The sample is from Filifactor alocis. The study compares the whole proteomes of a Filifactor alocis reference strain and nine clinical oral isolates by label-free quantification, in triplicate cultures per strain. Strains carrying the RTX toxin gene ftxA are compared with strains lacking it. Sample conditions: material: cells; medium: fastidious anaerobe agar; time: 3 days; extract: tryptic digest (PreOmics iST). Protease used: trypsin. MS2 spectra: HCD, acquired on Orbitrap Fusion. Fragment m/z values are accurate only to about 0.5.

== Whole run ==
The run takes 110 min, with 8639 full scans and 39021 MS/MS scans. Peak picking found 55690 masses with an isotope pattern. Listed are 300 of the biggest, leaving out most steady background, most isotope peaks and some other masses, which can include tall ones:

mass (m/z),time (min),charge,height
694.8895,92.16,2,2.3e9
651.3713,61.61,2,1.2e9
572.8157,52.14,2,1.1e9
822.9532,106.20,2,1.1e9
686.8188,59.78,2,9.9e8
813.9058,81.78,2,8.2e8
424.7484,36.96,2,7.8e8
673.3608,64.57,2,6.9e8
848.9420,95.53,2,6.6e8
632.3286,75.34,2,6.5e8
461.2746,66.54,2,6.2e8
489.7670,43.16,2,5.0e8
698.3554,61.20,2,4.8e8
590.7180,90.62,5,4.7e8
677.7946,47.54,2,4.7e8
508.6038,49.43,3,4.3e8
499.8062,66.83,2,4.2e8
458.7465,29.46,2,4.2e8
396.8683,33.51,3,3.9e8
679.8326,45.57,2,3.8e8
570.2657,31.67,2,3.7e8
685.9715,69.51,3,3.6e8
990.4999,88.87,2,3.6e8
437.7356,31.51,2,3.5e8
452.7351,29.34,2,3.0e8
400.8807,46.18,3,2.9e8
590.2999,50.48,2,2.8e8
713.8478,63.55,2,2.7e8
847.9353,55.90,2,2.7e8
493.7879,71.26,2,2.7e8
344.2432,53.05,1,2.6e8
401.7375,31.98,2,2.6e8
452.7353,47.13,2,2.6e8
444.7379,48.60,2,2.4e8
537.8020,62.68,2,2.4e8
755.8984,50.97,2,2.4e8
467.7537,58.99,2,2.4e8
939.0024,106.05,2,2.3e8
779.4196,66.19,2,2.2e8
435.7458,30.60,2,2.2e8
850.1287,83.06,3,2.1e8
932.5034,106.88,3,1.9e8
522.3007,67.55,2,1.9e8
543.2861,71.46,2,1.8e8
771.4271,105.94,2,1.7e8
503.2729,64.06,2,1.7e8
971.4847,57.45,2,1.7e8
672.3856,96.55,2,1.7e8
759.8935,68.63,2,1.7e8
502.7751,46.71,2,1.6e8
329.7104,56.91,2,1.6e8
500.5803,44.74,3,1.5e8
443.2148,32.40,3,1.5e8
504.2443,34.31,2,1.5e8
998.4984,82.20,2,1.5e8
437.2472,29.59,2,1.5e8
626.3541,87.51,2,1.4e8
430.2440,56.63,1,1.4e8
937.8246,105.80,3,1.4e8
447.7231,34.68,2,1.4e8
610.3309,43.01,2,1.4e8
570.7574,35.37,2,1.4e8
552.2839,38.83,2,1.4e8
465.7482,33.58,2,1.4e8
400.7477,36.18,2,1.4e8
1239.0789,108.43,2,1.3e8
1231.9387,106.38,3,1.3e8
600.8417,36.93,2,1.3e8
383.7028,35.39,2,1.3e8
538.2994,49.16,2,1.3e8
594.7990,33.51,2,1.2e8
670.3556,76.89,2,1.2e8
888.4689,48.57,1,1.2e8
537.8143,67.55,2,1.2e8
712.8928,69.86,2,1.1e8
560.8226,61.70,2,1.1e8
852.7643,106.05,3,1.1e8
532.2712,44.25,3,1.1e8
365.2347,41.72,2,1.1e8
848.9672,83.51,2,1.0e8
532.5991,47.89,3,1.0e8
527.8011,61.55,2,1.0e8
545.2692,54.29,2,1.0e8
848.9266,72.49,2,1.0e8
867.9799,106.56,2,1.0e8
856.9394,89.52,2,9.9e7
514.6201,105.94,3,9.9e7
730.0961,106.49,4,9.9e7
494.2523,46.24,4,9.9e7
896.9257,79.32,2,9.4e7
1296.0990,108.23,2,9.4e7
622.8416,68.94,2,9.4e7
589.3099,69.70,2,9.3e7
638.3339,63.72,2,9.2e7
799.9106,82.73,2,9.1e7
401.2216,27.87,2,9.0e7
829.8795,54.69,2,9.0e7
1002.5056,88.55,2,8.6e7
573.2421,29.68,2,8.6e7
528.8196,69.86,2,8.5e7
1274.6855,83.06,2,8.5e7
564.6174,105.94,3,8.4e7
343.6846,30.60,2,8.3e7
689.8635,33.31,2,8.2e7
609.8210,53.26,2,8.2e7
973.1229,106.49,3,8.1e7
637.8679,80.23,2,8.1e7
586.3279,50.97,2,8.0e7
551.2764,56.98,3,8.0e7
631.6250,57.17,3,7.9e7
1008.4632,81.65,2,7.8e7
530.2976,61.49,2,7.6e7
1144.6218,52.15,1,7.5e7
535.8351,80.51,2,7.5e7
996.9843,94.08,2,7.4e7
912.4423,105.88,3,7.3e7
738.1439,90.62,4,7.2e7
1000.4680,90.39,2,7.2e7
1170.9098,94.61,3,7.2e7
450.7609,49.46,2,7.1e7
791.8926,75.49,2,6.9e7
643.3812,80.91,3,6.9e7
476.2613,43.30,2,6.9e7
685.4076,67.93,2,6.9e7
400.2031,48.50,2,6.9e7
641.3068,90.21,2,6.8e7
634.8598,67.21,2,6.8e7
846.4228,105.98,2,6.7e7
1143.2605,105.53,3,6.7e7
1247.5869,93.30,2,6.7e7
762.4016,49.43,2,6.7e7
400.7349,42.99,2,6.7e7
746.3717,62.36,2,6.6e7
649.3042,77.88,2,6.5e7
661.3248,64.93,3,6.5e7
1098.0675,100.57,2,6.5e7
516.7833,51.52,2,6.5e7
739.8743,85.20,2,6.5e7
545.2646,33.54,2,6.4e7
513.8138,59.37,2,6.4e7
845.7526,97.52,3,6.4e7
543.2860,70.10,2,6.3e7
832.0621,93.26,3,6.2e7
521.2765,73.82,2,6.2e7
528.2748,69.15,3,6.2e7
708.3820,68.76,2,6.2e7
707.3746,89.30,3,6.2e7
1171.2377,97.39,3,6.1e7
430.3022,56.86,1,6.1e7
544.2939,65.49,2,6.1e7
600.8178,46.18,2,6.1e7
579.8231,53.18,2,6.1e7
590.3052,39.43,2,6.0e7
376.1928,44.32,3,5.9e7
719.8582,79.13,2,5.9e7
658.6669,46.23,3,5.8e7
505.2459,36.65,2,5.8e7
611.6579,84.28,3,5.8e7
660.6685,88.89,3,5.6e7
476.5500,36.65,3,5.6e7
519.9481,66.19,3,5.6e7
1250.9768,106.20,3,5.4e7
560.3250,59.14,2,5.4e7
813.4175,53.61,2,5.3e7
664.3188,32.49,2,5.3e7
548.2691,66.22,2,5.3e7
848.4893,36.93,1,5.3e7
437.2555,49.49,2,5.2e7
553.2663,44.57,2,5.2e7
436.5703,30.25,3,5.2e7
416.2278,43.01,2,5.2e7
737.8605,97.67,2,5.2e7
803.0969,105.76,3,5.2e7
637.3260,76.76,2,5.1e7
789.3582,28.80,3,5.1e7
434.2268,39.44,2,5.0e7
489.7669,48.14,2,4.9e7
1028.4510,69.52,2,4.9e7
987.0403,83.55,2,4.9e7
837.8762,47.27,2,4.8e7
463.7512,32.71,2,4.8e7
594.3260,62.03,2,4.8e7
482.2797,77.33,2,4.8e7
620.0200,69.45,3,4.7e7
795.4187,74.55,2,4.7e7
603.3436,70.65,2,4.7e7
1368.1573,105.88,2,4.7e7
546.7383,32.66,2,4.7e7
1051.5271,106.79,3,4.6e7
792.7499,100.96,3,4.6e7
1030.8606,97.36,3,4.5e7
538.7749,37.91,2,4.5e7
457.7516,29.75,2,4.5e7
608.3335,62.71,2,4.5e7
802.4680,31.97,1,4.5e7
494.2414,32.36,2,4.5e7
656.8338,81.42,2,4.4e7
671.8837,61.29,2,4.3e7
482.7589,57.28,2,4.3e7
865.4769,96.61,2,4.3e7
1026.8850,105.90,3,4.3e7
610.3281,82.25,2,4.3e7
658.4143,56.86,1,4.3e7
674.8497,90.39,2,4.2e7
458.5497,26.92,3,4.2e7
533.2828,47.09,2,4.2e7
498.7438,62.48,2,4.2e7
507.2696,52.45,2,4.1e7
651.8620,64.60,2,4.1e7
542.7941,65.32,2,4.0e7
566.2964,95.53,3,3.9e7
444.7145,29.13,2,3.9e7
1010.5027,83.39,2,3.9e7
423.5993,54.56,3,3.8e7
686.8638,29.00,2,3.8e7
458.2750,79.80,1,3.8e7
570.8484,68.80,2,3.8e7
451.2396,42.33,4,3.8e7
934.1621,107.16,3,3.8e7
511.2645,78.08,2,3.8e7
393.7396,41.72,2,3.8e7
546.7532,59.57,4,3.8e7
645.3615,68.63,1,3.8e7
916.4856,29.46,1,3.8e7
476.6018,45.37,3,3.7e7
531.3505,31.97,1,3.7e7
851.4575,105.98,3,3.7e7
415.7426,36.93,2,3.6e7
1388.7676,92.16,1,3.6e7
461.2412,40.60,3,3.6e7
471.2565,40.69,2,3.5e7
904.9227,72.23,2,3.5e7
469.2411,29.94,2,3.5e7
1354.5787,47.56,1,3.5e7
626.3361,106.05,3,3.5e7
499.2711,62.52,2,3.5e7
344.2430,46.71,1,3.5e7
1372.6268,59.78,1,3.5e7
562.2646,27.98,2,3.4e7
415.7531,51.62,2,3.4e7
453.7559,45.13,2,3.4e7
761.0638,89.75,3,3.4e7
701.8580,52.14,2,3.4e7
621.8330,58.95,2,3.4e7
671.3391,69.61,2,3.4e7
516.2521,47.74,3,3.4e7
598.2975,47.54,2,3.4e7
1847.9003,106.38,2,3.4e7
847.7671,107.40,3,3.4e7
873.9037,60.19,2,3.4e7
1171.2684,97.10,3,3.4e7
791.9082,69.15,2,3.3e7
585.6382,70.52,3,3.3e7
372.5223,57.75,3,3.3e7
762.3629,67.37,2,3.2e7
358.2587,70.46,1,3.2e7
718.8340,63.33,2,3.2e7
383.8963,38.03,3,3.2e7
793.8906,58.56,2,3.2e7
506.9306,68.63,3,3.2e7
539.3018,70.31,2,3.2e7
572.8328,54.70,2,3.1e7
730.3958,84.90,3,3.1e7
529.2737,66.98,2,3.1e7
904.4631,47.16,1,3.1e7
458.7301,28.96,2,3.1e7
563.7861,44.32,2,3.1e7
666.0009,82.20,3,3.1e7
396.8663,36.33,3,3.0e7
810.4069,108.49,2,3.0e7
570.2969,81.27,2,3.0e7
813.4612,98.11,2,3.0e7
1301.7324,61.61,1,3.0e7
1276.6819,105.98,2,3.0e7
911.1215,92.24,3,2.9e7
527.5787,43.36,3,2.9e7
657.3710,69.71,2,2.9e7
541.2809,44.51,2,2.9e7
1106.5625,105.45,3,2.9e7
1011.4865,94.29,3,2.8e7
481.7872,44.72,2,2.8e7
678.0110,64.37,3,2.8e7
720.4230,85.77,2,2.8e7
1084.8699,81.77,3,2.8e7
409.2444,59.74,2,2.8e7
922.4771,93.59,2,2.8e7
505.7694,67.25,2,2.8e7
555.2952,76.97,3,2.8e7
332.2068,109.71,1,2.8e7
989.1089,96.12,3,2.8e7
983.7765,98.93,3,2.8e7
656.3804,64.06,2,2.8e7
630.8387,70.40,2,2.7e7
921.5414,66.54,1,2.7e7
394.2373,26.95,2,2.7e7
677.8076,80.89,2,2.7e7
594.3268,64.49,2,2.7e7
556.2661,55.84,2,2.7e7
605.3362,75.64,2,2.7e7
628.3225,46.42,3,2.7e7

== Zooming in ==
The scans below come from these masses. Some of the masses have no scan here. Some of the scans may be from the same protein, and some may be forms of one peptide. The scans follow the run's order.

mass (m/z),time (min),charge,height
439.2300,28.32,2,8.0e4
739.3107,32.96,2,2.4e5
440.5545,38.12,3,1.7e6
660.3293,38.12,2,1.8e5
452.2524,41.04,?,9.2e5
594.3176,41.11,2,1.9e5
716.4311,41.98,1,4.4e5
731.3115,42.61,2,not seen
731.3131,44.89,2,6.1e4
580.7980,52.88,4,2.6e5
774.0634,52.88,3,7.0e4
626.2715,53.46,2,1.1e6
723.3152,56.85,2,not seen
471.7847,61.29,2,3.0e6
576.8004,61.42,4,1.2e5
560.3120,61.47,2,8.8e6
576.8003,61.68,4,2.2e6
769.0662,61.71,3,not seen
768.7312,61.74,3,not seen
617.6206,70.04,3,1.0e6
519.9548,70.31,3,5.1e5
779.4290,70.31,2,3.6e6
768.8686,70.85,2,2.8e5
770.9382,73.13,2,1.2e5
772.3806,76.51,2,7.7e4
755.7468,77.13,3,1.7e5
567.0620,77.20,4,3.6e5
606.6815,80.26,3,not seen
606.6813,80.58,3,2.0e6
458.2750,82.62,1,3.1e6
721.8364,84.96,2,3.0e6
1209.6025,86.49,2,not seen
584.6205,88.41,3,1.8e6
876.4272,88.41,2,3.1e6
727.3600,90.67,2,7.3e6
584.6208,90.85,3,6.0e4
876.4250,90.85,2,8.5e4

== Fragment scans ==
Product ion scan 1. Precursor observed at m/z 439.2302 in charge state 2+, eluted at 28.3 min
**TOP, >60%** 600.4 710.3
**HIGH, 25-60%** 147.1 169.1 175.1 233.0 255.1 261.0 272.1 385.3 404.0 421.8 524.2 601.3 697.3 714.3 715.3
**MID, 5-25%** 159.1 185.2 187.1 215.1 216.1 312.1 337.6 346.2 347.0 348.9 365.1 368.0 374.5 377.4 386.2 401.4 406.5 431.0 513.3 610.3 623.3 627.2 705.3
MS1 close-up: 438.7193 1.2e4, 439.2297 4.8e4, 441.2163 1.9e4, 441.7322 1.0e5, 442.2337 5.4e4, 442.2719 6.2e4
Sequence: YNSQIPR
Match probability: 98%
Alternative assignments: none found
Labelled peaks: 175.1: y1; 255.1: y2-NH3; 261.0: b2-NH3; 272.1: y2; 365.1: b3; 385.3: y3; 513.3: y4; 600.4: y5; 601.3: y5 isotope; 697.3: y6-NH3; 714.3: y6

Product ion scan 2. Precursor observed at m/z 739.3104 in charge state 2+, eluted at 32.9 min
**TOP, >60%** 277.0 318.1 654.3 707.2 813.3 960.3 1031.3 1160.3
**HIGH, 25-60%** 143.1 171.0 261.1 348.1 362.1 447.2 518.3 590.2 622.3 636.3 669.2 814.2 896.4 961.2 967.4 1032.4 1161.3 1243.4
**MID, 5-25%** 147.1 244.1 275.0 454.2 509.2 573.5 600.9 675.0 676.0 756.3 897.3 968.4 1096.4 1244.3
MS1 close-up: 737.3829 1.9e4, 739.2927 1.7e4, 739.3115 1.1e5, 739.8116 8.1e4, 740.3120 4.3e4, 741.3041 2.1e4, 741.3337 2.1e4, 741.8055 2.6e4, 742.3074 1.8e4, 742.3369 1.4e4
Sequence: AVM(+15.99)EAM(+15.99)GSC(+57.02)FTNK
Match probability: 99%
Alternative assignments: none found
Labelled peaks: 143.1: a2; 147.1: y1; 171.0: b2; 244.1: y2-NH3; 261.1: y2; 318.1: b3; 362.1: y3; 447.2: b4; 509.2: y4; 518.3: b5; 654.3: y11++; 669.2: y5; 756.3: y6; 813.3: y7; 814.2: y7 isotope; 960.3: y8; 961.2: y8 isotope; 1031.3: y9; 1032.4: y9 isotope; 1160.3: y10; 1161.3: y10 isotope

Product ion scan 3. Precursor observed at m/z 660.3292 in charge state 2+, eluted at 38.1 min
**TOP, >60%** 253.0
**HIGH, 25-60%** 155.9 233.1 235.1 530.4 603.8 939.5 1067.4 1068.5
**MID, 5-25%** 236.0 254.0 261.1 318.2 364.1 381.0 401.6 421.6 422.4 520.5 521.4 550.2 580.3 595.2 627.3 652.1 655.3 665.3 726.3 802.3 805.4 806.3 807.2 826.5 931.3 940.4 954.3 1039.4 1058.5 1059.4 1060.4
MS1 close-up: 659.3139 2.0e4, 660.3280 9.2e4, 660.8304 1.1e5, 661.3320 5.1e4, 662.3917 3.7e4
Sequence: IFGAEHANVQPH
Match probability: 99%
Alternative assignments: none found
Labelled peaks: 155.9: y1; 233.1: a2; 235.1: y2-H2O; 253.0: y2; 261.1: b2; 318.2: b3; 364.1: y3-NH3; 381.0: y3; 401.6: y7++; 521.4: y10-H2O++; 530.4: y10++; 603.8: y11++; 627.3: a6; 655.3: b6; 665.3: y6; 726.3: b7; 802.3: y7; 931.3: y8; 939.5: b9; 940.4: b9 isotope; 1059.4: y10; 1060.4: y10 isotope; 1067.4: b10; 1068.5: b10 isotope

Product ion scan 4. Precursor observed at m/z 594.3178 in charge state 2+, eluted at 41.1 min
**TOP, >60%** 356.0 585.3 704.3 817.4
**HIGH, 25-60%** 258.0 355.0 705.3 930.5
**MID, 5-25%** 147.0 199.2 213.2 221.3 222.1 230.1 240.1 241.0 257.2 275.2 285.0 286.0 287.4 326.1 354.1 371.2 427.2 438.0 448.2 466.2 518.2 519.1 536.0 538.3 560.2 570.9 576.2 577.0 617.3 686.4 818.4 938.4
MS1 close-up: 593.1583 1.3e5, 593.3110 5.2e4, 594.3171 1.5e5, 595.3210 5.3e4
Sequence: QEIISVNEQK
Match probability: 99%
Alternative assignments: none found
Labelled peaks: 147.0: y1; 230.1: a2; 240.1: b2-H2O; 257.2: y2-H2O; 258.0: b2; 275.2: y2; 354.1: b3-NH3; 371.2: b3; 466.2: b4-H2O; 518.2: y4; 585.3: precursor-H2O++; 617.3: y5; 704.3: y6; 705.3: y6 isotope; 817.4: y7; 818.4: y7 isotope; 930.5: y8

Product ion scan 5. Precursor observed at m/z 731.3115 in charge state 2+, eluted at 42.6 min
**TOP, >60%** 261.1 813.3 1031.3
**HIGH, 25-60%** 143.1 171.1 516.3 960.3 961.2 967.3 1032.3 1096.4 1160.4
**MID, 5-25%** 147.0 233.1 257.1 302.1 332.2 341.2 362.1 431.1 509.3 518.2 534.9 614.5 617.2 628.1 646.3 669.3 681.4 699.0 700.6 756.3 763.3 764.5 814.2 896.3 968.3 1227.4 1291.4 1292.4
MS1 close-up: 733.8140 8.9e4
Compared with scan 2, this peptide measures about 16.00 Da lighter. Recurring here: scan 2's y3, y4, y5, y6, y7, y8, y9 and y10. Shifted by that mass, divided by the ion's charge: that scan's b3 to 302.1, b4 to 431.1, y11++ to 646.3.
Sequence: AVMEAM(+15.99)GSC(+57.02)FTNK
Match probability: 99%
Alternative assignments: none found
Labelled peaks: 143.1: a2; 147.0: y1; 171.1: b2; 261.1: y2; 302.1: b3; 362.1: y3; 431.1: b4; 509.3: y4; 516.3: y9++; 646.3: y11++; 669.3: y5; 756.3: y6; 813.3: y7; 814.2: y7 isotope; 960.3: y8; 961.2: y8 isotope; 1031.3: y9; 1032.3: y9 isotope; 1160.4: y10; 1291.4: y11; 1292.4: y11 isotope

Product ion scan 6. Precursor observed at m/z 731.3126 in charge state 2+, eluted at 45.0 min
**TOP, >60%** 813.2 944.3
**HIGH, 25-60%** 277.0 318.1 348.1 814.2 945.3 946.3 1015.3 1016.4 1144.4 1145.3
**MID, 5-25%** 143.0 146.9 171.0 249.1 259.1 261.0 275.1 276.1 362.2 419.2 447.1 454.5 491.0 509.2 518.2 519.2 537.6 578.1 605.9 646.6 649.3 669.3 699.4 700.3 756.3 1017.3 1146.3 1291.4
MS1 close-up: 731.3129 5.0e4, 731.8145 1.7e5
Same precursor as scan 5, but 2 min later. A modification may sit on another residue here, which would move the fragments between the two sites. Shared peaks include scan 5's y2, y3, y4, y5, y6, y7, y11 and y11++.
Sequence: AVM(+15.99)EAMGSC(+57.02)FTNK
Match probability: 99%
Alternative assignments: none found
Labelled peaks: 143.0: a2; 146.9: y1; 171.0: b2; 261.0: y2; 318.1: b3; 362.2: y3; 419.2: a4; 447.1: b4; 509.2: y4; 518.2: b5; 646.6: y11++; 649.3: b6; 669.3: y5; 756.3: y6; 813.2: y7; 814.2: y7 isotope; 944.3: y8; 945.3: y8 isotope; 1015.3: y9; 1016.4: y9 isotope; 1144.4: y10; 1145.3: y10 isotope; 1291.4: y11

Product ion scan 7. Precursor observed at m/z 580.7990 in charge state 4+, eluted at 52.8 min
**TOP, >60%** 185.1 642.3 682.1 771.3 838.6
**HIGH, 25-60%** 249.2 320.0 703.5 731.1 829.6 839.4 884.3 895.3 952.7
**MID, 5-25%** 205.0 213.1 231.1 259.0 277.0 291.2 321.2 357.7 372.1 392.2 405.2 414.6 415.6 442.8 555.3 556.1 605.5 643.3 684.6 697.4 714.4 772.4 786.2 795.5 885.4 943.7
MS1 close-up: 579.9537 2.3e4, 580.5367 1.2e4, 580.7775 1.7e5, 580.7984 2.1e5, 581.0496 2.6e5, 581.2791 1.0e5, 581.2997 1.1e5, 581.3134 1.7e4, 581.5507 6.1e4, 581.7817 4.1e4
Sequence: VLGM(+15.99)DLSQGGHLTHGSPVNISGK
Match probability: 90%
Alternative assignments: none found
Labelled peaks: 185.1: a2; 213.1: b2; 291.2: y3; 556.1: b11++; 605.5: y12++; 684.6: y20+++; 703.5: y21+++; 714.4: y7; 731.1: y15++; 829.6: y17-H2O++; 838.6: y17++; 895.3: y18++; 952.7: y19++

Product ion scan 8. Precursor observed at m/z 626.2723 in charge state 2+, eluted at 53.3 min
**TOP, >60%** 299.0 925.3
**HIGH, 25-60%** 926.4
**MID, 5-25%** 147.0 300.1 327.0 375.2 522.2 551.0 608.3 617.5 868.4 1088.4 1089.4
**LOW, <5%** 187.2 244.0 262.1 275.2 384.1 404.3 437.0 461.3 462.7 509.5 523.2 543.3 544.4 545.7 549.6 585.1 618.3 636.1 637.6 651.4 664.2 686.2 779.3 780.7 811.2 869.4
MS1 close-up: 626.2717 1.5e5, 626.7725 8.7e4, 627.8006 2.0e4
Sequence: YYGGC(+57.02)EFIDK
Match probability: 99%
Alternative assignments: none found
Labelled peaks: 147.0: y1; 244.0: y2-H2O; 262.1: y2; 299.0: a2; 327.0: b2; 375.2: y3; 384.1: b3; 522.2: y4; 811.2: y6; 868.4: y7; 869.4: y7 isotope; 925.3: y8; 926.4: y8 isotope; 1088.4: y9; 1089.4: y9 isotope

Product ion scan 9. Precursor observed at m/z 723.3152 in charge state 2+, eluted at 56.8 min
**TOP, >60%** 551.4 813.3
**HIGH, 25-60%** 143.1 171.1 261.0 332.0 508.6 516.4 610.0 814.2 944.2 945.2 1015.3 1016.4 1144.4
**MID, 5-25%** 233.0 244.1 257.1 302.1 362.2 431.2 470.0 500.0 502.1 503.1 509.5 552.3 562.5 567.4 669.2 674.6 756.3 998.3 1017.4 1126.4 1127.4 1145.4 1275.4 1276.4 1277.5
Relative to scan 5, the neutral mass is about 15.99 Da lighter. The peaks in common include scan 5's b2, b3, b4, y2, y3, y5, y6 and y7. Shifted by that mass, divided by the ion's charge: that scan's y8 to 944.2, y9 to 1015.3, y9++ to 508.6, y10 to 1144.4, y11 to 1275.4.
Sequence: AVMEAMGSC(+57.02)FTNK
Match probability: 99%
Alternative assignments: none found
Labelled peaks: 143.1: a2; 171.1: b2; 244.1: y2-NH3; 261.0: y2; 302.1: b3; 362.2: y3; 431.2: b4; 502.1: b5; 508.6: y9++; 669.2: y5; 756.3: y6; 813.3: y7; 814.2: y7 isotope; 944.2: y8; 945.2: y8 isotope; 998.3: y9-NH3; 1015.3: y9; 1016.4: y9 isotope; 1126.4: y10-H2O; 1144.4: y10; 1145.4: y10 isotope; 1275.4: y11; 1276.4: y11 isotope

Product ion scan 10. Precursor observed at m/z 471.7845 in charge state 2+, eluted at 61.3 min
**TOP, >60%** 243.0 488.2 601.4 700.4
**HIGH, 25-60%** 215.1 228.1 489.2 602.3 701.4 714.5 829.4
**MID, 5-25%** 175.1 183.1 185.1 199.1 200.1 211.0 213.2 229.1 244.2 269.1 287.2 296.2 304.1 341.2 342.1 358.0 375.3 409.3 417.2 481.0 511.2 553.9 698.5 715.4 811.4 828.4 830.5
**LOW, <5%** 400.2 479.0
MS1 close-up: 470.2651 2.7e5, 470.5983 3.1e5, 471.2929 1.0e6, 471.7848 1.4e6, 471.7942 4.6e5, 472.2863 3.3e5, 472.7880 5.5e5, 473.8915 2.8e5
Sequence: LEVLAIER
Match probability: 99%
Alternative assignments: none found
Labelled peaks: 175.1: y1; 215.1: a2; 243.0: b2; 287.2: y2-NH3; 304.1: y2; 342.1: b3; 400.2: y3-NH3; 417.2: y3; 488.2: y4; 489.2: y4 isotope; 601.4: y5; 602.3: y5 isotope; 700.4: y6; 701.4: y6 isotope; 811.4: y7-H2O; 829.4: y7; 830.5: y7 isotope

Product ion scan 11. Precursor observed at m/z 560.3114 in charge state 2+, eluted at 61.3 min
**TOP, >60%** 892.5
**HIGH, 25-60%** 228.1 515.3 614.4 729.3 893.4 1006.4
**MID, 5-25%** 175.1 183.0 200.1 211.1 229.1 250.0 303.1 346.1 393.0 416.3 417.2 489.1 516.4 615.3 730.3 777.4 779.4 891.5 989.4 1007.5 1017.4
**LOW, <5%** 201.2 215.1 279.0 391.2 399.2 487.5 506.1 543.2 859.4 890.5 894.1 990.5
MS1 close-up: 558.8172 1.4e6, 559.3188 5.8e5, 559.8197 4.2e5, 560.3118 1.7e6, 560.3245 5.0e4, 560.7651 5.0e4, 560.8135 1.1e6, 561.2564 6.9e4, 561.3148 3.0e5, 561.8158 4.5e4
Sequence: INYDVVLQR
Match probability: 99%
Alternative assignments: none found
Labelled peaks: 175.1: y1; 200.1: a2; 211.1: b2-NH3; 228.1: b2; 303.1: y2; 391.2: b3; 399.2: y3-NH3; 416.3: y3; 417.2: y3 isotope; 489.1: b4-NH3; 506.1: b4; 515.3: y4; 516.4: y4 isotope; 614.4: y5; 615.3: y5 isotope; 729.3: y6; 730.3: y6 isotope; 892.5: y7; 893.4: y7 isotope; 989.4: y8-NH3; 990.5: y8-NH3 isotope; 1006.4: y8; 1007.5: y8 isotope

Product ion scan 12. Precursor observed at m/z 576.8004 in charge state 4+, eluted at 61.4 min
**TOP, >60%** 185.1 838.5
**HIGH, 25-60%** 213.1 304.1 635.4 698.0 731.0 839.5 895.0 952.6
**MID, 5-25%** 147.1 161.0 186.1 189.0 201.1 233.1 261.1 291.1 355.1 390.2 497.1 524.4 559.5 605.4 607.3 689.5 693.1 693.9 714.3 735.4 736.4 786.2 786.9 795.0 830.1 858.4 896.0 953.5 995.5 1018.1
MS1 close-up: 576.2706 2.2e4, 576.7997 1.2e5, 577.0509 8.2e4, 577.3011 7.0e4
Compared with scan 7, this peptide measures about 15.99 Da lighter. The peaks in common include that scan's b2, y3, y7, y15++, y17++, y18++ and y19++. Shifted by that mass, divided by the ion's charge: scan 7's y21+++ to 698.0.
Sequence: VLGMDLSQGGHLTHGSPVNISGK
Match probability: 99%
Alternative assignments: none found
Labelled peaks: 147.1: y1; 185.1: a2; 213.1: b2; 291.1: y3; 559.5: y17+++; 635.4: y19+++; 698.0: y21+++; 714.3: y7; 731.0: y15++; 786.9: b16-H2O++; 795.0: y16++; 838.5: y17++; 858.4: y9; 895.0: y18++; 952.6: y19++; 995.5: y10; 1018.1: y20++

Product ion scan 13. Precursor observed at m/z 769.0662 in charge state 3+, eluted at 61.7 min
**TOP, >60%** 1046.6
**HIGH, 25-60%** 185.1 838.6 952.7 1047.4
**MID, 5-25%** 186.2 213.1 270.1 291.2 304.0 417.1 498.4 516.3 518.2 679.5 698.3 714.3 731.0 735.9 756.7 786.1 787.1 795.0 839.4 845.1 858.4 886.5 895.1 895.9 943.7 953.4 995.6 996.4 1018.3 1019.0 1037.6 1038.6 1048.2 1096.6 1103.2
Sequence: VLGMDLSQGGHLTHGSPVNISGK selected as M+1
Match probability: 99%
Alternative assignments: none found
Labelled peaks: 185.1: a2; 213.1: b2; 270.1: b3; 291.2: y3; 516.3: b5; 518.2: y5; 698.3: b7-H2O or y21+++; 714.3: y7; 731.0: y15++; 735.9: y22+++; 786.1: y16-H2O++; 795.0: y16++; 838.6: y17++; 858.4: y9; 895.1: y18++; 943.7: y19-H2O++; 952.7: y19++; 995.6: y10; 1018.3: y20++; 1037.6: y21-H2O++; 1046.6: y21++; 1096.6: y11; 1103.2: y22++

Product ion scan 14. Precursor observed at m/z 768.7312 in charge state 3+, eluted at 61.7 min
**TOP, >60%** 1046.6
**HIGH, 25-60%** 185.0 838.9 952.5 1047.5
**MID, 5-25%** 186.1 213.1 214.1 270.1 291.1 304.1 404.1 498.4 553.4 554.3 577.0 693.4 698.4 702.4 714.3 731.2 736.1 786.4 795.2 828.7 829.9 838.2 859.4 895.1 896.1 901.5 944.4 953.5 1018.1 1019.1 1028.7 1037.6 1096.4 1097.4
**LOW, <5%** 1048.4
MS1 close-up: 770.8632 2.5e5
Same neutral mass as scan 12, in a different charge state and at about the same time. The peaks in common include that scan's y3, y7, y15++, y16++, y17++, y18++, y19++ and y20++.
Sequence: VLGMDLSQGGHLTHGSPVNISGK
Match probability: 99%
Alternative assignments: none found
Labelled peaks: 185.0: a2; 213.1: b2; 270.1: b3; 291.1: y3; 404.1: y4; 693.4: y14-H2O++; 698.4: b7-H2O or y21+++; 702.4: y14++; 714.3: y7; 731.2: y15++; 795.2: y16++; 838.9: y17++; 895.1: y18++; 901.5: b9; 952.5: y19++; 1018.1: y20++; 1037.6: y21-H2O++; 1046.6: y21++; 1096.4: y11; 1097.4: y11 isotope

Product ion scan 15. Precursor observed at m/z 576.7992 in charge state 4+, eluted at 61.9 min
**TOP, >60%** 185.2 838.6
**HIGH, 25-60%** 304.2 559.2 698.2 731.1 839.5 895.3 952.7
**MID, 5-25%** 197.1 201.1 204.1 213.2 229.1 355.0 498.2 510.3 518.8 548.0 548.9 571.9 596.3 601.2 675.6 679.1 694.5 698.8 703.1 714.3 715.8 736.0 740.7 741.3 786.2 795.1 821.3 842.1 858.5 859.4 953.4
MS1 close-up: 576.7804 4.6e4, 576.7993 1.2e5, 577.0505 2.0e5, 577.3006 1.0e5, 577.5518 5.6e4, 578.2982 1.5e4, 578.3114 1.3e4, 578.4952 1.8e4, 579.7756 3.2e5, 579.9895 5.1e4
Same neutral mass as scan 14, in a different charge state and at about the same time. Recurring here: scan 14's b2, y7, y15++, y16++, y17++, y18++ and y19++.
Sequence: VLGMDLSQGGHLTHGSPVNISGK
Match probability: 99%
Alternative assignments: none found
Labelled peaks: 185.2: a2; 204.1: y2; 213.2: b2; 498.2: b5-H2O or y10++; 548.9: y11++; 679.1: y20+++; 714.3: y7; 731.1: y15++; 736.0: y22+++; 795.1: y16++; 838.6: y17++; 858.5: y9; 895.3: y18++; 952.7: y19++

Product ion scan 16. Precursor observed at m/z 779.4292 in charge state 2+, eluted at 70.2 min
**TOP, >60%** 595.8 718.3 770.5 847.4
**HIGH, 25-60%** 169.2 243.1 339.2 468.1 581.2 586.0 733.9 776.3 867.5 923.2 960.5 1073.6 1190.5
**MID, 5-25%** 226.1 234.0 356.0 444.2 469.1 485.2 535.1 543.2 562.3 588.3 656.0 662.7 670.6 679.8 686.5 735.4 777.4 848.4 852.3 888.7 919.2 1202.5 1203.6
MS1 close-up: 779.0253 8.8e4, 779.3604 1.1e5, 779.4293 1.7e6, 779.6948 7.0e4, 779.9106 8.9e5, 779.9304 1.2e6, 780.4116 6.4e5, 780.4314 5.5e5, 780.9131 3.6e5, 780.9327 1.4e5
Sequence: QNLELIASENIVSK
Match probability: 99%
Alternative assignments: none found
Labelled peaks: 226.1: b2-NH3; 234.0: y2; 243.1: b2; 339.2: b3-NH3; 356.0: b3; 468.1: b4-NH3; 485.2: b4; 543.2: y5-NH3; 581.2: b5-NH3; 770.5: precursor-H2O++; 776.3: y7; 777.4: y7 isotope; 847.4: y8; 848.4: y8 isotope; 852.3: b8-NH3; 960.5: y9; 1073.6: y10; 1202.5: y11; 1203.6: y11 isotope

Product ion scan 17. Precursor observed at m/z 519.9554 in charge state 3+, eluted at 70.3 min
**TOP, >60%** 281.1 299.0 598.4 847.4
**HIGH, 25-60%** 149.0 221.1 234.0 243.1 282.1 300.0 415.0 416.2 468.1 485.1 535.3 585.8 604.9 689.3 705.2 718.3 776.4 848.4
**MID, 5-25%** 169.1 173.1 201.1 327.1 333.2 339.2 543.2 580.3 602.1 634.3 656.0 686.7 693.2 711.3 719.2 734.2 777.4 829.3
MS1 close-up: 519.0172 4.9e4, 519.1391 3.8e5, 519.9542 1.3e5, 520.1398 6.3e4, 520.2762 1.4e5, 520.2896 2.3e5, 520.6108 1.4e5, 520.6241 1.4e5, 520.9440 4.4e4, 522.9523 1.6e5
The same neutral mass as scan 16, in a different charge state and at about the same time. Shared peaks include that scan's b2, b4, y2, y7 and y8.
Sequence: QNLELIASENIVSK
Match probability: 99%
Alternative assignments: none found
Labelled peaks: 234.0: y2; 243.1: b2; 333.2: y3; 339.2: b3-NH3; 468.1: b4-NH3; 485.1: b4; 543.2: y5-NH3; 580.3: b5-H2O; 598.4: b5; 602.1: y11++; 689.3: y6; 693.2: b6-H2O; 711.3: b6; 776.4: y7; 777.4: y7 isotope; 847.4: y8; 848.4: y8 isotope

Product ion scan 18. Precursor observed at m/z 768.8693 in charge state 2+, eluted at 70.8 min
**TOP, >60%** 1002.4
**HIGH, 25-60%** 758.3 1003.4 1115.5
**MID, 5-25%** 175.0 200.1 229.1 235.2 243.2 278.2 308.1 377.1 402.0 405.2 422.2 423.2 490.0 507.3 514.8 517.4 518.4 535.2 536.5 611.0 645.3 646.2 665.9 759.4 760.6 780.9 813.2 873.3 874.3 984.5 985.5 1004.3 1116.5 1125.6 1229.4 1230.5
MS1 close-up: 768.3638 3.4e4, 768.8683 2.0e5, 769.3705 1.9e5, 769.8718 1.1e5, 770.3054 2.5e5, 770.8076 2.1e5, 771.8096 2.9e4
Sequence: SGYNIEDLQDNLR
Match probability: 99%
Alternative assignments: none found
Labelled peaks: 175.0: y1; 308.1: b3; 402.0: y3; 405.2: b4-NH3; 422.2: b4; 507.3: a5; 535.2: b5; 645.3: y5; 758.3: y6; 759.4: y6 isotope; 873.3: y7; 984.5: y8-H2O; 1002.4: y8; 1003.4: y8 isotope; 1115.5: y9; 1116.5: y9 isotope; 1229.4: y10; 1230.5: y10 isotope

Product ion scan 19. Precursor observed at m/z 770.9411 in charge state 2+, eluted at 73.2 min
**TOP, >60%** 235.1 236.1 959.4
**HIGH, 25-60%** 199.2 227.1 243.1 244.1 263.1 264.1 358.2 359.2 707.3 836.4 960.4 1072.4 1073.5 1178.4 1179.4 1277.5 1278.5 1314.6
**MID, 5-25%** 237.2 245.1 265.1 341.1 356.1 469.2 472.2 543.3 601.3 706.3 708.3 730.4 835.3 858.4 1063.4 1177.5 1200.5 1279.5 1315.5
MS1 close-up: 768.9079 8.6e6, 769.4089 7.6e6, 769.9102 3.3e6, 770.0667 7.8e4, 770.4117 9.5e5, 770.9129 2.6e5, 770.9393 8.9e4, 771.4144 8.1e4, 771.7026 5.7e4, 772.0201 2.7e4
Sequence: ILNQLTQEELALR
Match probability: 99%
Alternative assignments: none found
Labelled peaks: 199.2: a2; 227.1: b2; 341.1: b3; 469.2: b4; 472.2: y4; 601.3: y5; 730.4: y6; 858.4: y7; 959.4: y8; 960.4: y8 isotope; 1072.4: y9; 1073.5: y9 isotope; 1200.5: y10; 1314.6: y11; 1315.5: y11 isotope

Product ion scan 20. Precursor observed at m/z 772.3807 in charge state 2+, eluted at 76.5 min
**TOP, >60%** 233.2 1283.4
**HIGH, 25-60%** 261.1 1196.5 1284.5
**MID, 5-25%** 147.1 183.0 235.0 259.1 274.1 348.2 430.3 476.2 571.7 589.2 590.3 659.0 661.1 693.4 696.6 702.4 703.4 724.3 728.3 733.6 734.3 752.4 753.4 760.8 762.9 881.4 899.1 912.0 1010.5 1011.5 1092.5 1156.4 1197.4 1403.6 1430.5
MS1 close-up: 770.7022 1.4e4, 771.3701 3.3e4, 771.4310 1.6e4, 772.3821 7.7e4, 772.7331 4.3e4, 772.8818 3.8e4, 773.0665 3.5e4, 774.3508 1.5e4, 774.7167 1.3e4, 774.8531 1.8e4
Sequence: IFSGEEEYLESLK
Match probability: 99%
Alternative assignments: none found
Labelled peaks: 147.1: y1; 233.2: a2; 261.1: b2; 348.2: b3; 476.2: y4; 589.2: y5; 734.3: y6-H2O; 752.4: y6; 881.4: y7; 1010.5: y8; 1011.5: y8 isotope; 1196.5: y10; 1283.4: y11; 1430.5: y12

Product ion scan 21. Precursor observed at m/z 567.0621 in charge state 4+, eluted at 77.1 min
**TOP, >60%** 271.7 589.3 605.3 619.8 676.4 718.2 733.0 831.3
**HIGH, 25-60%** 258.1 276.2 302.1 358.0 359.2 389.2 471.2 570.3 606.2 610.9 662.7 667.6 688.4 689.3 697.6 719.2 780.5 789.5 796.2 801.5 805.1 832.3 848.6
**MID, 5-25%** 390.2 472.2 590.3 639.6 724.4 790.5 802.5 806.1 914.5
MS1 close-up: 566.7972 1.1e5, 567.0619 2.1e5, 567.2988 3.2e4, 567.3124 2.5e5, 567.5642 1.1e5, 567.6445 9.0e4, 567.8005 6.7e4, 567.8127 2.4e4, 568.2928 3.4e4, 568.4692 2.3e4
Sequence: GYHLVSGGTDNHLILVSLIEK
Match probability: 99%
Alternative assignments: none found
Labelled peaks: 276.2: y2; 358.0: b3 or b7++; 389.2: y3; 471.2: b4; 570.3: b5; 589.3: y5; 590.3: y5 isotope; 619.8: b12++; 667.6: b13-H2O++; 676.4: b13++; 688.4: y6; 689.3: y6 isotope; 697.6: y12++; 724.4: b14-NH3++ or b14-H2O++; 733.0: b14++; 780.5: b15-H2O++; 789.5: b15++; 801.5: y7; 802.5: y7 isotope; 805.1: y15++; 848.6: y16++; 914.5: y8

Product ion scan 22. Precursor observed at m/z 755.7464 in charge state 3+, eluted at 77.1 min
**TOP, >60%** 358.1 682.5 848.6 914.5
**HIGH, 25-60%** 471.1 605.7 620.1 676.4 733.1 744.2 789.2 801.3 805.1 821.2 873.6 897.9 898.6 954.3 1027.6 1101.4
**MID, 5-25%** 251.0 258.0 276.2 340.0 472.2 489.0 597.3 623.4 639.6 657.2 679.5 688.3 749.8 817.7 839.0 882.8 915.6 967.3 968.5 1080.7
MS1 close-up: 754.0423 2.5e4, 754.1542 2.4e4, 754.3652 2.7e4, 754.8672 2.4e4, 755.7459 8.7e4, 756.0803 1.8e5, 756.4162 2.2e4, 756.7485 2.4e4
Same neutral mass as scan 21, in a different charge state and at about the same time. Shared peaks include scan 21's b13++, b14++, b15++, y6, y7, y8, y15++ and y16++.
Sequence: GYHLVSGGTDNHLILVSLIEK
Match probability: 99%
Alternative assignments: none found
Labelled peaks: 258.0: y2-H2O; 340.0: b3-H2O; 358.1: b3; 471.1: b4; 472.2: b4 isotope; 489.0: b14+++; 620.1: b12++; 639.6: y11++; 657.2: b6; 676.4: b13++; 682.5: y19+++; 688.3: y6; 733.1: b14++; 749.8: precursor-H2O+++; 789.2: b15++; 801.3: y7; 805.1: y15++; 839.0: b16++; 848.6: y16++; 882.8: b17++; 897.9: y17++; 914.5: y8; 915.6: y8 isotope; 954.3: y18++; 1027.6: y9; 1101.4: b11

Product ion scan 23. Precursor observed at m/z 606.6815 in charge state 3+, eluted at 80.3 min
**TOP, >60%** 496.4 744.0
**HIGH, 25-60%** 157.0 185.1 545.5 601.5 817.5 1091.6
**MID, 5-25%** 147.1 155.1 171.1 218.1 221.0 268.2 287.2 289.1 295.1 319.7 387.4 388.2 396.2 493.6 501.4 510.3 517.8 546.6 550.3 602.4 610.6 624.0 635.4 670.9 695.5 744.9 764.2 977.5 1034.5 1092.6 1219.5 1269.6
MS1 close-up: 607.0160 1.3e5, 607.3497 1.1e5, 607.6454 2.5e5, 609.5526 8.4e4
Sequence: AIFPGIQGGPLEHIVAAK
Match probability: 99%
Alternative assignments: none found
Labelled peaks: 147.1: y1; 157.0: a2; 185.1: b2; 218.1: y2; 289.1: y3; 319.7: y6++; 388.2: y4; 496.4: y15+++; 501.4: y5; 545.5: y16+++; 610.6: y12++; 695.5: y14++; 744.0: y15++; 817.5: y16++; 977.5: y9; 1034.5: y10; 1091.6: y11; 1092.6: y11 isotope; 1219.5: y12

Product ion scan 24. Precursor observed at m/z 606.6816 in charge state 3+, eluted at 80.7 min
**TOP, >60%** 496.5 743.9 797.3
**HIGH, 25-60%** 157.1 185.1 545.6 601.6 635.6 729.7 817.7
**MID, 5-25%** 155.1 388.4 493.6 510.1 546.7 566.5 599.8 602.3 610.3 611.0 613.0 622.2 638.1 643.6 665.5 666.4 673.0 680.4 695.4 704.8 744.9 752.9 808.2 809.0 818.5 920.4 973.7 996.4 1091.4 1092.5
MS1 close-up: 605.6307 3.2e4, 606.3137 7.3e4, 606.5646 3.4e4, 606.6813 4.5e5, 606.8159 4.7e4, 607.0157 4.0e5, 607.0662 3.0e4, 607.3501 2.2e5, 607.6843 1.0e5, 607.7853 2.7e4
The same precursor as scan 23 and at about the same time. Shared peaks include that scan's b2, y4, y12++, y14++, y15++, y15+++, y16++ and y16+++.
Sequence: AIFPGIQGGPLEHIVAAK
Match probability: 90%
Alternative assignments: none found
Labelled peaks: 157.1: a2; 185.1: b2; 388.4: y4; 496.5: y15+++; 545.6: y16+++; 610.3: y12++; 695.4: y14++; 743.9: y15++; 817.7: y16++; 920.4: b10-H2O

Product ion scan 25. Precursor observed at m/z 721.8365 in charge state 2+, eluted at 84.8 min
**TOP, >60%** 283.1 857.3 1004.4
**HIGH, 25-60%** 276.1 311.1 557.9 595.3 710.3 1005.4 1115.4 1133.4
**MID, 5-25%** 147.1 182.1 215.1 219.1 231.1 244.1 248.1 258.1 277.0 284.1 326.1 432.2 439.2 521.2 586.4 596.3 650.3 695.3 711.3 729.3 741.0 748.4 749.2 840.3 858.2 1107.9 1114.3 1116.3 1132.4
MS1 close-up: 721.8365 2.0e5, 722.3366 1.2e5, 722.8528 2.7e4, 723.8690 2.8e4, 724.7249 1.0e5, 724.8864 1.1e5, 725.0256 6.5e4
Sequence: YFQFFDYGVEK
Match probability: 99%
Alternative assignments: none found
Labelled peaks: 147.1: y1; 258.1: y2-H2O; 276.1: y2; 283.1: a2; 311.1: b2; 432.2: y4; 439.2: b3; 557.9: y9-H2O++; 586.4: b4; 595.3: y5; 596.3: y5 isotope; 710.3: y6; 711.3: y6 isotope; 840.3: y7-NH3; 857.3: y7; 858.2: y7 isotope; 1004.4: y8; 1005.4: y8 isotope; 1115.4: y9-NH3; 1116.3: y9-NH3 isotope; 1132.4: y9

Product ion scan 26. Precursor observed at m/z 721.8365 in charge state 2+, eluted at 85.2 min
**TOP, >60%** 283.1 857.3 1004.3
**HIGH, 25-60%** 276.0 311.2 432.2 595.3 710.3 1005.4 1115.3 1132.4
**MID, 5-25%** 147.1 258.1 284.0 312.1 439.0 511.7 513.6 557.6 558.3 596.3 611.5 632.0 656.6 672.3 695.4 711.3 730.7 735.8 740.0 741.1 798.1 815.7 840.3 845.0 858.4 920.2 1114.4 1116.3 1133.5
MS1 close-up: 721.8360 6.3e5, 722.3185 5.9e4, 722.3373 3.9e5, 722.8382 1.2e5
The same precursor as scan 25 and at about the same time. Shared peaks include that scan's y1, y2, y4, y5, y6, y7, y8 and y9.
Sequence: YFQFFDYGVEK
Match probability: 99%
Alternative assignments: none found
Labelled peaks: 147.1: y1; 258.1: y2-H2O; 276.0: y2; 283.1: a2; 311.2: b2; 432.2: y4; 439.0: b3; 595.3: y5; 596.3: y5 isotope; 710.3: y6; 711.3: y6 isotope; 840.3: y7-NH3; 857.3: y7; 858.4: y7 isotope; 1004.3: y8; 1005.4: y8 isotope; 1114.4: y9-H2O; 1132.4: y9; 1133.5: y9 isotope

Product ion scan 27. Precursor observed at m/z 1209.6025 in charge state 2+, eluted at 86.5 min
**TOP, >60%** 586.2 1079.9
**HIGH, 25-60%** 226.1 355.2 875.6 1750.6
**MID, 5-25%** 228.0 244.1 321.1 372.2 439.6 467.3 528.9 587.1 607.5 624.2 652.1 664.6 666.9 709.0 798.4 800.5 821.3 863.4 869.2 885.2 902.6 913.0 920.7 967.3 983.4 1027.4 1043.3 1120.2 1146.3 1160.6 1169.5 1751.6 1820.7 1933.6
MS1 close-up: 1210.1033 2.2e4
Sequence: EQNILAPQEGYVDYIVPEGQR
Match probability: 90%
Alternative assignments: none found
Labelled peaks: 355.2: b3-NH3; 372.2: b3; 467.3: b4-H2O; 586.2: y5; 587.1: y5 isotope; 798.4: y7; 875.6: y15++; 967.3: y17++; 1820.7: y16; 1933.6: y17

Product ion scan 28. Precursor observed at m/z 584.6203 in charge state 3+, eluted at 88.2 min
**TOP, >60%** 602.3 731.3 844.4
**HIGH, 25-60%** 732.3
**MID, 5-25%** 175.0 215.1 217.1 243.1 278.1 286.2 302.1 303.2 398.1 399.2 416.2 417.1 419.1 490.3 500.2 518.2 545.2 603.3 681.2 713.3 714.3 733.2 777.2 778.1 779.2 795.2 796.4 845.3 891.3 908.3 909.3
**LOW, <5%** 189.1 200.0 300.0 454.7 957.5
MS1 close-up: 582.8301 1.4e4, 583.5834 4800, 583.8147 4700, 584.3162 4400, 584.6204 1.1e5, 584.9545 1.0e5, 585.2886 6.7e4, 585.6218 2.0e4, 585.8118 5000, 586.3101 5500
Sequence: TDSDVYNILEGELQR
Match probability: 99%
Alternative assignments: none found
Labelled peaks: 175.0: y1; 189.1: a2; 217.1: b2; 303.2: y2; 399.2: y3-NH3; 416.2: y3; 419.1: b4; 454.7: b8++; 500.2: b5-H2O; 518.2: b5; 545.2: y4; 602.3: y5; 603.3: y5 isotope; 681.2: b6; 713.3: y6-H2O; 731.3: y6; 732.3: y6 isotope; 777.2: b7-H2O; 795.2: b7; 796.4: b7 isotope; 844.4: y7; 845.3: y7 isotope; 891.3: b8-NH3; 908.3: b8; 909.3: b8 isotope; 957.5: y8

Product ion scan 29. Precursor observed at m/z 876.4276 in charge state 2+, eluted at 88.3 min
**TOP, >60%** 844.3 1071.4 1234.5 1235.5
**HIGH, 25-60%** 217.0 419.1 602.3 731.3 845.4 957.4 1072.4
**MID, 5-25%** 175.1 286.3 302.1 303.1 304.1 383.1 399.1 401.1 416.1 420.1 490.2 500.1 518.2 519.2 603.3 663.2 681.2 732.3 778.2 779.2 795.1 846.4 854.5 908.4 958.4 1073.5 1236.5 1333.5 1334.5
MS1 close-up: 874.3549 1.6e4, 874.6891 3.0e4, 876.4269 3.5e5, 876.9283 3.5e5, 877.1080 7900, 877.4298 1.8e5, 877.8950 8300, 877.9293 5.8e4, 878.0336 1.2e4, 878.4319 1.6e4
The same neutral mass as scan 28, in a different charge state and at about the same time. Shared peaks include that scan's b8, y1, y2, y3, y5, y6, y7 and y8.
Sequence: TDSDVYNILEGELQR
Match probability: 99%
Alternative assignments: none found
Labelled peaks: 175.1: y1; 217.0: b2; 303.1: y2; 304.1: b3; 399.1: y3-NH3; 401.1: b4-H2O; 416.1: y3; 419.1: b4; 420.1: b4 isotope; 490.2: a5; 500.1: b5-H2O; 518.2: b5; 519.2: b5 isotope; 602.3: y5; 603.3: y5 isotope; 663.2: b6-H2O; 681.2: b6; 731.3: y6; 732.3: y6 isotope; 778.2: b7-NH3; 779.2: b7-NH3 isotope; 795.1: b7; 844.3: y7; 845.4: y7 isotope; 908.4: b8; 957.4: y8; 958.4: y8 isotope; 1071.4: y9; 1072.4: y9 isotope; 1234.5: y10; 1235.5: y10 isotope

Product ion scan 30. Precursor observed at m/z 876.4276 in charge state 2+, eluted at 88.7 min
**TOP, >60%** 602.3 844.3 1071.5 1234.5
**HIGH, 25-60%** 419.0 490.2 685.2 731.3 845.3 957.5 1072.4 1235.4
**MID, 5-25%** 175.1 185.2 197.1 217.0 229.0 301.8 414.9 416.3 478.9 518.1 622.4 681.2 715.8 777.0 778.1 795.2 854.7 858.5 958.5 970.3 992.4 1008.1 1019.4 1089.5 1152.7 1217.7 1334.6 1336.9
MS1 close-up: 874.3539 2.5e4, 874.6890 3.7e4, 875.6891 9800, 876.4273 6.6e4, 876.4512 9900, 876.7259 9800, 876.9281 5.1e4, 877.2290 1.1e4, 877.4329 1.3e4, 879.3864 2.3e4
Same precursor as scan 29 and at about the same time. Shared peaks include scan 29's y1, y3, y5, y6, y7, y8, y9 and y10.
Sequence: TDSDVYNILEGELQR
Match probability: 99%
Alternative assignments: none found
Labelled peaks: 175.1: y1; 217.0: b2; 416.3: y3; 419.0: b4; 490.2: a5; 518.1: b5; 602.3: y5; 681.2: b6; 731.3: y6; 778.1: b7-NH3; 795.2: b7; 844.3: y7; 845.3: y7 isotope; 957.5: y8; 958.5: y8 isotope; 1071.5: y9; 1072.4: y9 isotope; 1234.5: y10; 1235.4: y10 isotope

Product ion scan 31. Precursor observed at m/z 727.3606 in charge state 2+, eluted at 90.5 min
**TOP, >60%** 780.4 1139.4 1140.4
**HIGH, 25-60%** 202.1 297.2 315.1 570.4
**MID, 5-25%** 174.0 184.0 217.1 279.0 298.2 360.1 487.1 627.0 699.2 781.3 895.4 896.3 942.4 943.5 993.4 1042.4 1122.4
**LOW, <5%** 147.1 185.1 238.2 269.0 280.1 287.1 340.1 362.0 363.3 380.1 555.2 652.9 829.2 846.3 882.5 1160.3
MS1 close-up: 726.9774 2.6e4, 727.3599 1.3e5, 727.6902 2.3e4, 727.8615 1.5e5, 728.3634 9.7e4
Sequence: NSIPFDPQNFFK
Match probability: 99%
Alternative assignments: none found
Labelled peaks: 147.1: y1; 174.0: a2; 184.0: b2-H2O; 202.1: b2; 287.1: a3; 297.2: b3-H2O; 315.1: b3; 555.2: y4; 570.4: y9++; 780.4: y6; 781.3: y6 isotope; 882.5: b8-NH3; 895.4: y7; 896.3: y7 isotope; 1042.4: y8; 1122.4: y9-NH3; 1139.4: y9; 1140.4: y9 isotope

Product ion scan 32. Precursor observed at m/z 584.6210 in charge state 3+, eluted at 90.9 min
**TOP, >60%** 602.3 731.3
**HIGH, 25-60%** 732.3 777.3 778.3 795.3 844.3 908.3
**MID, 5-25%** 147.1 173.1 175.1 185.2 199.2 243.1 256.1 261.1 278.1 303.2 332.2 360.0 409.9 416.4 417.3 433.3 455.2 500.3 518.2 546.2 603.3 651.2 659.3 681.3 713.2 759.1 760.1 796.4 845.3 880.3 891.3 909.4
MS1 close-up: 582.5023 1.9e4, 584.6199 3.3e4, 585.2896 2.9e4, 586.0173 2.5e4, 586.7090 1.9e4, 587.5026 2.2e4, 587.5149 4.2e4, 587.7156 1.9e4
The same neutral mass as scan 29, in a different charge state, but 3 min later. The peaks in common include scan 29's b7, b8, y1, y2, y3, y5, y6 and y7.
Sequence: TDSDVYNILEGELQR
Match probability: 99%
Alternative assignments: none found
Labelled peaks: 175.1: y1; 303.2: y2; 416.4: y3; 455.2: b8++; 518.2: b5; 602.3: y5; 603.3: y5 isotope; 681.3: b6; 731.3: y6; 732.3: y6 isotope; 777.3: b7-H2O; 795.3: b7; 796.4: b7 isotope; 844.3: y7; 845.3: y7 isotope; 908.3: b8; 909.4: b8 isotope

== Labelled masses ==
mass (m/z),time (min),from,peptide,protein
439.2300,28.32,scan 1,YNSQIPR,Membrane fusion protein (D6GQU4)
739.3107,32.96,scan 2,AVM(+15.99)EAM(+15.99)GSC(+57.02)FTNK,glyA
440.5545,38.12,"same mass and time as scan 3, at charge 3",IFGAEHANVQPH,glyA
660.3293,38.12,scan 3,IFGAEHANVQPH,glyA
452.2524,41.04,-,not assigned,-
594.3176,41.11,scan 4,QEIISVNEQK,Membrane fusion protein (D6GQU4)
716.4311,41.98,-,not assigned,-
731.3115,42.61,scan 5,AVMEAM(+15.99)GSC(+57.02)FTNK,glyA
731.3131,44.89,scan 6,AVM(+15.99)EAMGSC(+57.02)FTNK,glyA
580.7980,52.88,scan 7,VLGM(+15.99)DLSQGGHLTHGSPVNISGK,glyA
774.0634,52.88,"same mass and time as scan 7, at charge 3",VLGM(+15.99)DLSQGGHLTHGSPVNISGK,glyA
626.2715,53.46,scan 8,YYGGC(+57.02)EFIDK,glyA
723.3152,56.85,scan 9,AVMEAMGSC(+57.02)FTNK,glyA
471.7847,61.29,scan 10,LEVLAIER,glyA
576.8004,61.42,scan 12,VLGMDLSQGGHLTHGSPVNISGK,glyA
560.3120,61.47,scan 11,INYDVVLQR,glyA
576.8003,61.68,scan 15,VLGMDLSQGGHLTHGSPVNISGK,glyA
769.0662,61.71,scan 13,VLGMDLSQGGHLTHGSPVNISGK selected as M+1,glyA
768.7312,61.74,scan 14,VLGMDLSQGGHLTHGSPVNISGK,glyA
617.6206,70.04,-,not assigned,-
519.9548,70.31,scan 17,QNLELIASENIVSK,glyA
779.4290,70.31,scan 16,QNLELIASENIVSK,glyA
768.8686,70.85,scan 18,SGYNIEDLQDNLR,Membrane fusion protein (D6GQU4)
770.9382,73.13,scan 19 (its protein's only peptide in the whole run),ILNQLTQEELALR,DNA-binding helix-turn-helix protein (D6GPY5) (rests on one peptide)
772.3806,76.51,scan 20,IFSGEEEYLESLK,Membrane fusion protein (D6GQU4)
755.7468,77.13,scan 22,GYHLVSGGTDNHLILVSLIEK,glyA
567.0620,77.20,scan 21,GYHLVSGGTDNHLILVSLIEK,glyA
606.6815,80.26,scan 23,AIFPGIQGGPLEHIVAAK,glyA
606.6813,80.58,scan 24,AIFPGIQGGPLEHIVAAK,glyA
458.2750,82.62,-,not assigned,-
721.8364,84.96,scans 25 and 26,YFQFFDYGVEK,glyA
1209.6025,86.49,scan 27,EQNILAPQEGYVDYIVPEGQR,Membrane fusion protein (D6GQU4)
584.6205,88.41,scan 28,TDSDVYNILEGELQR,glyA
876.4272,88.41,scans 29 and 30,TDSDVYNILEGELQR,glyA
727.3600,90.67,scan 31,NSIPFDPQNFFK,glyA
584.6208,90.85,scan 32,TDSDVYNILEGELQR,glyA
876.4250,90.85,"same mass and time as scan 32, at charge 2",TDSDVYNILEGELQR,glyA

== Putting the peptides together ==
- Scans 1, 4, 18, 20 and 27: 5 peptides of Membrane fusion protein (HMPREF0389_01069, D6GQU4). These scans cover residues 72-92, 104-116, 156-178 and 396-402 of its 427 residues.
- Scans 2, 3, 5, 6, 7, 8, 9, 10, 11, 12, 13, 14, 15, 16, 17, 21, 22, 23, 24, 25, 26, 28, 29, 30, 31 and 32: 12 peptides of Serine hydroxymethyltransferase (glyA, D6GS73). These scans cover residues 3-17, 20-46, 56-73, 77-88, 108-141, 146-154, 245-262, 296-316 and 337-348 of its 422 residues.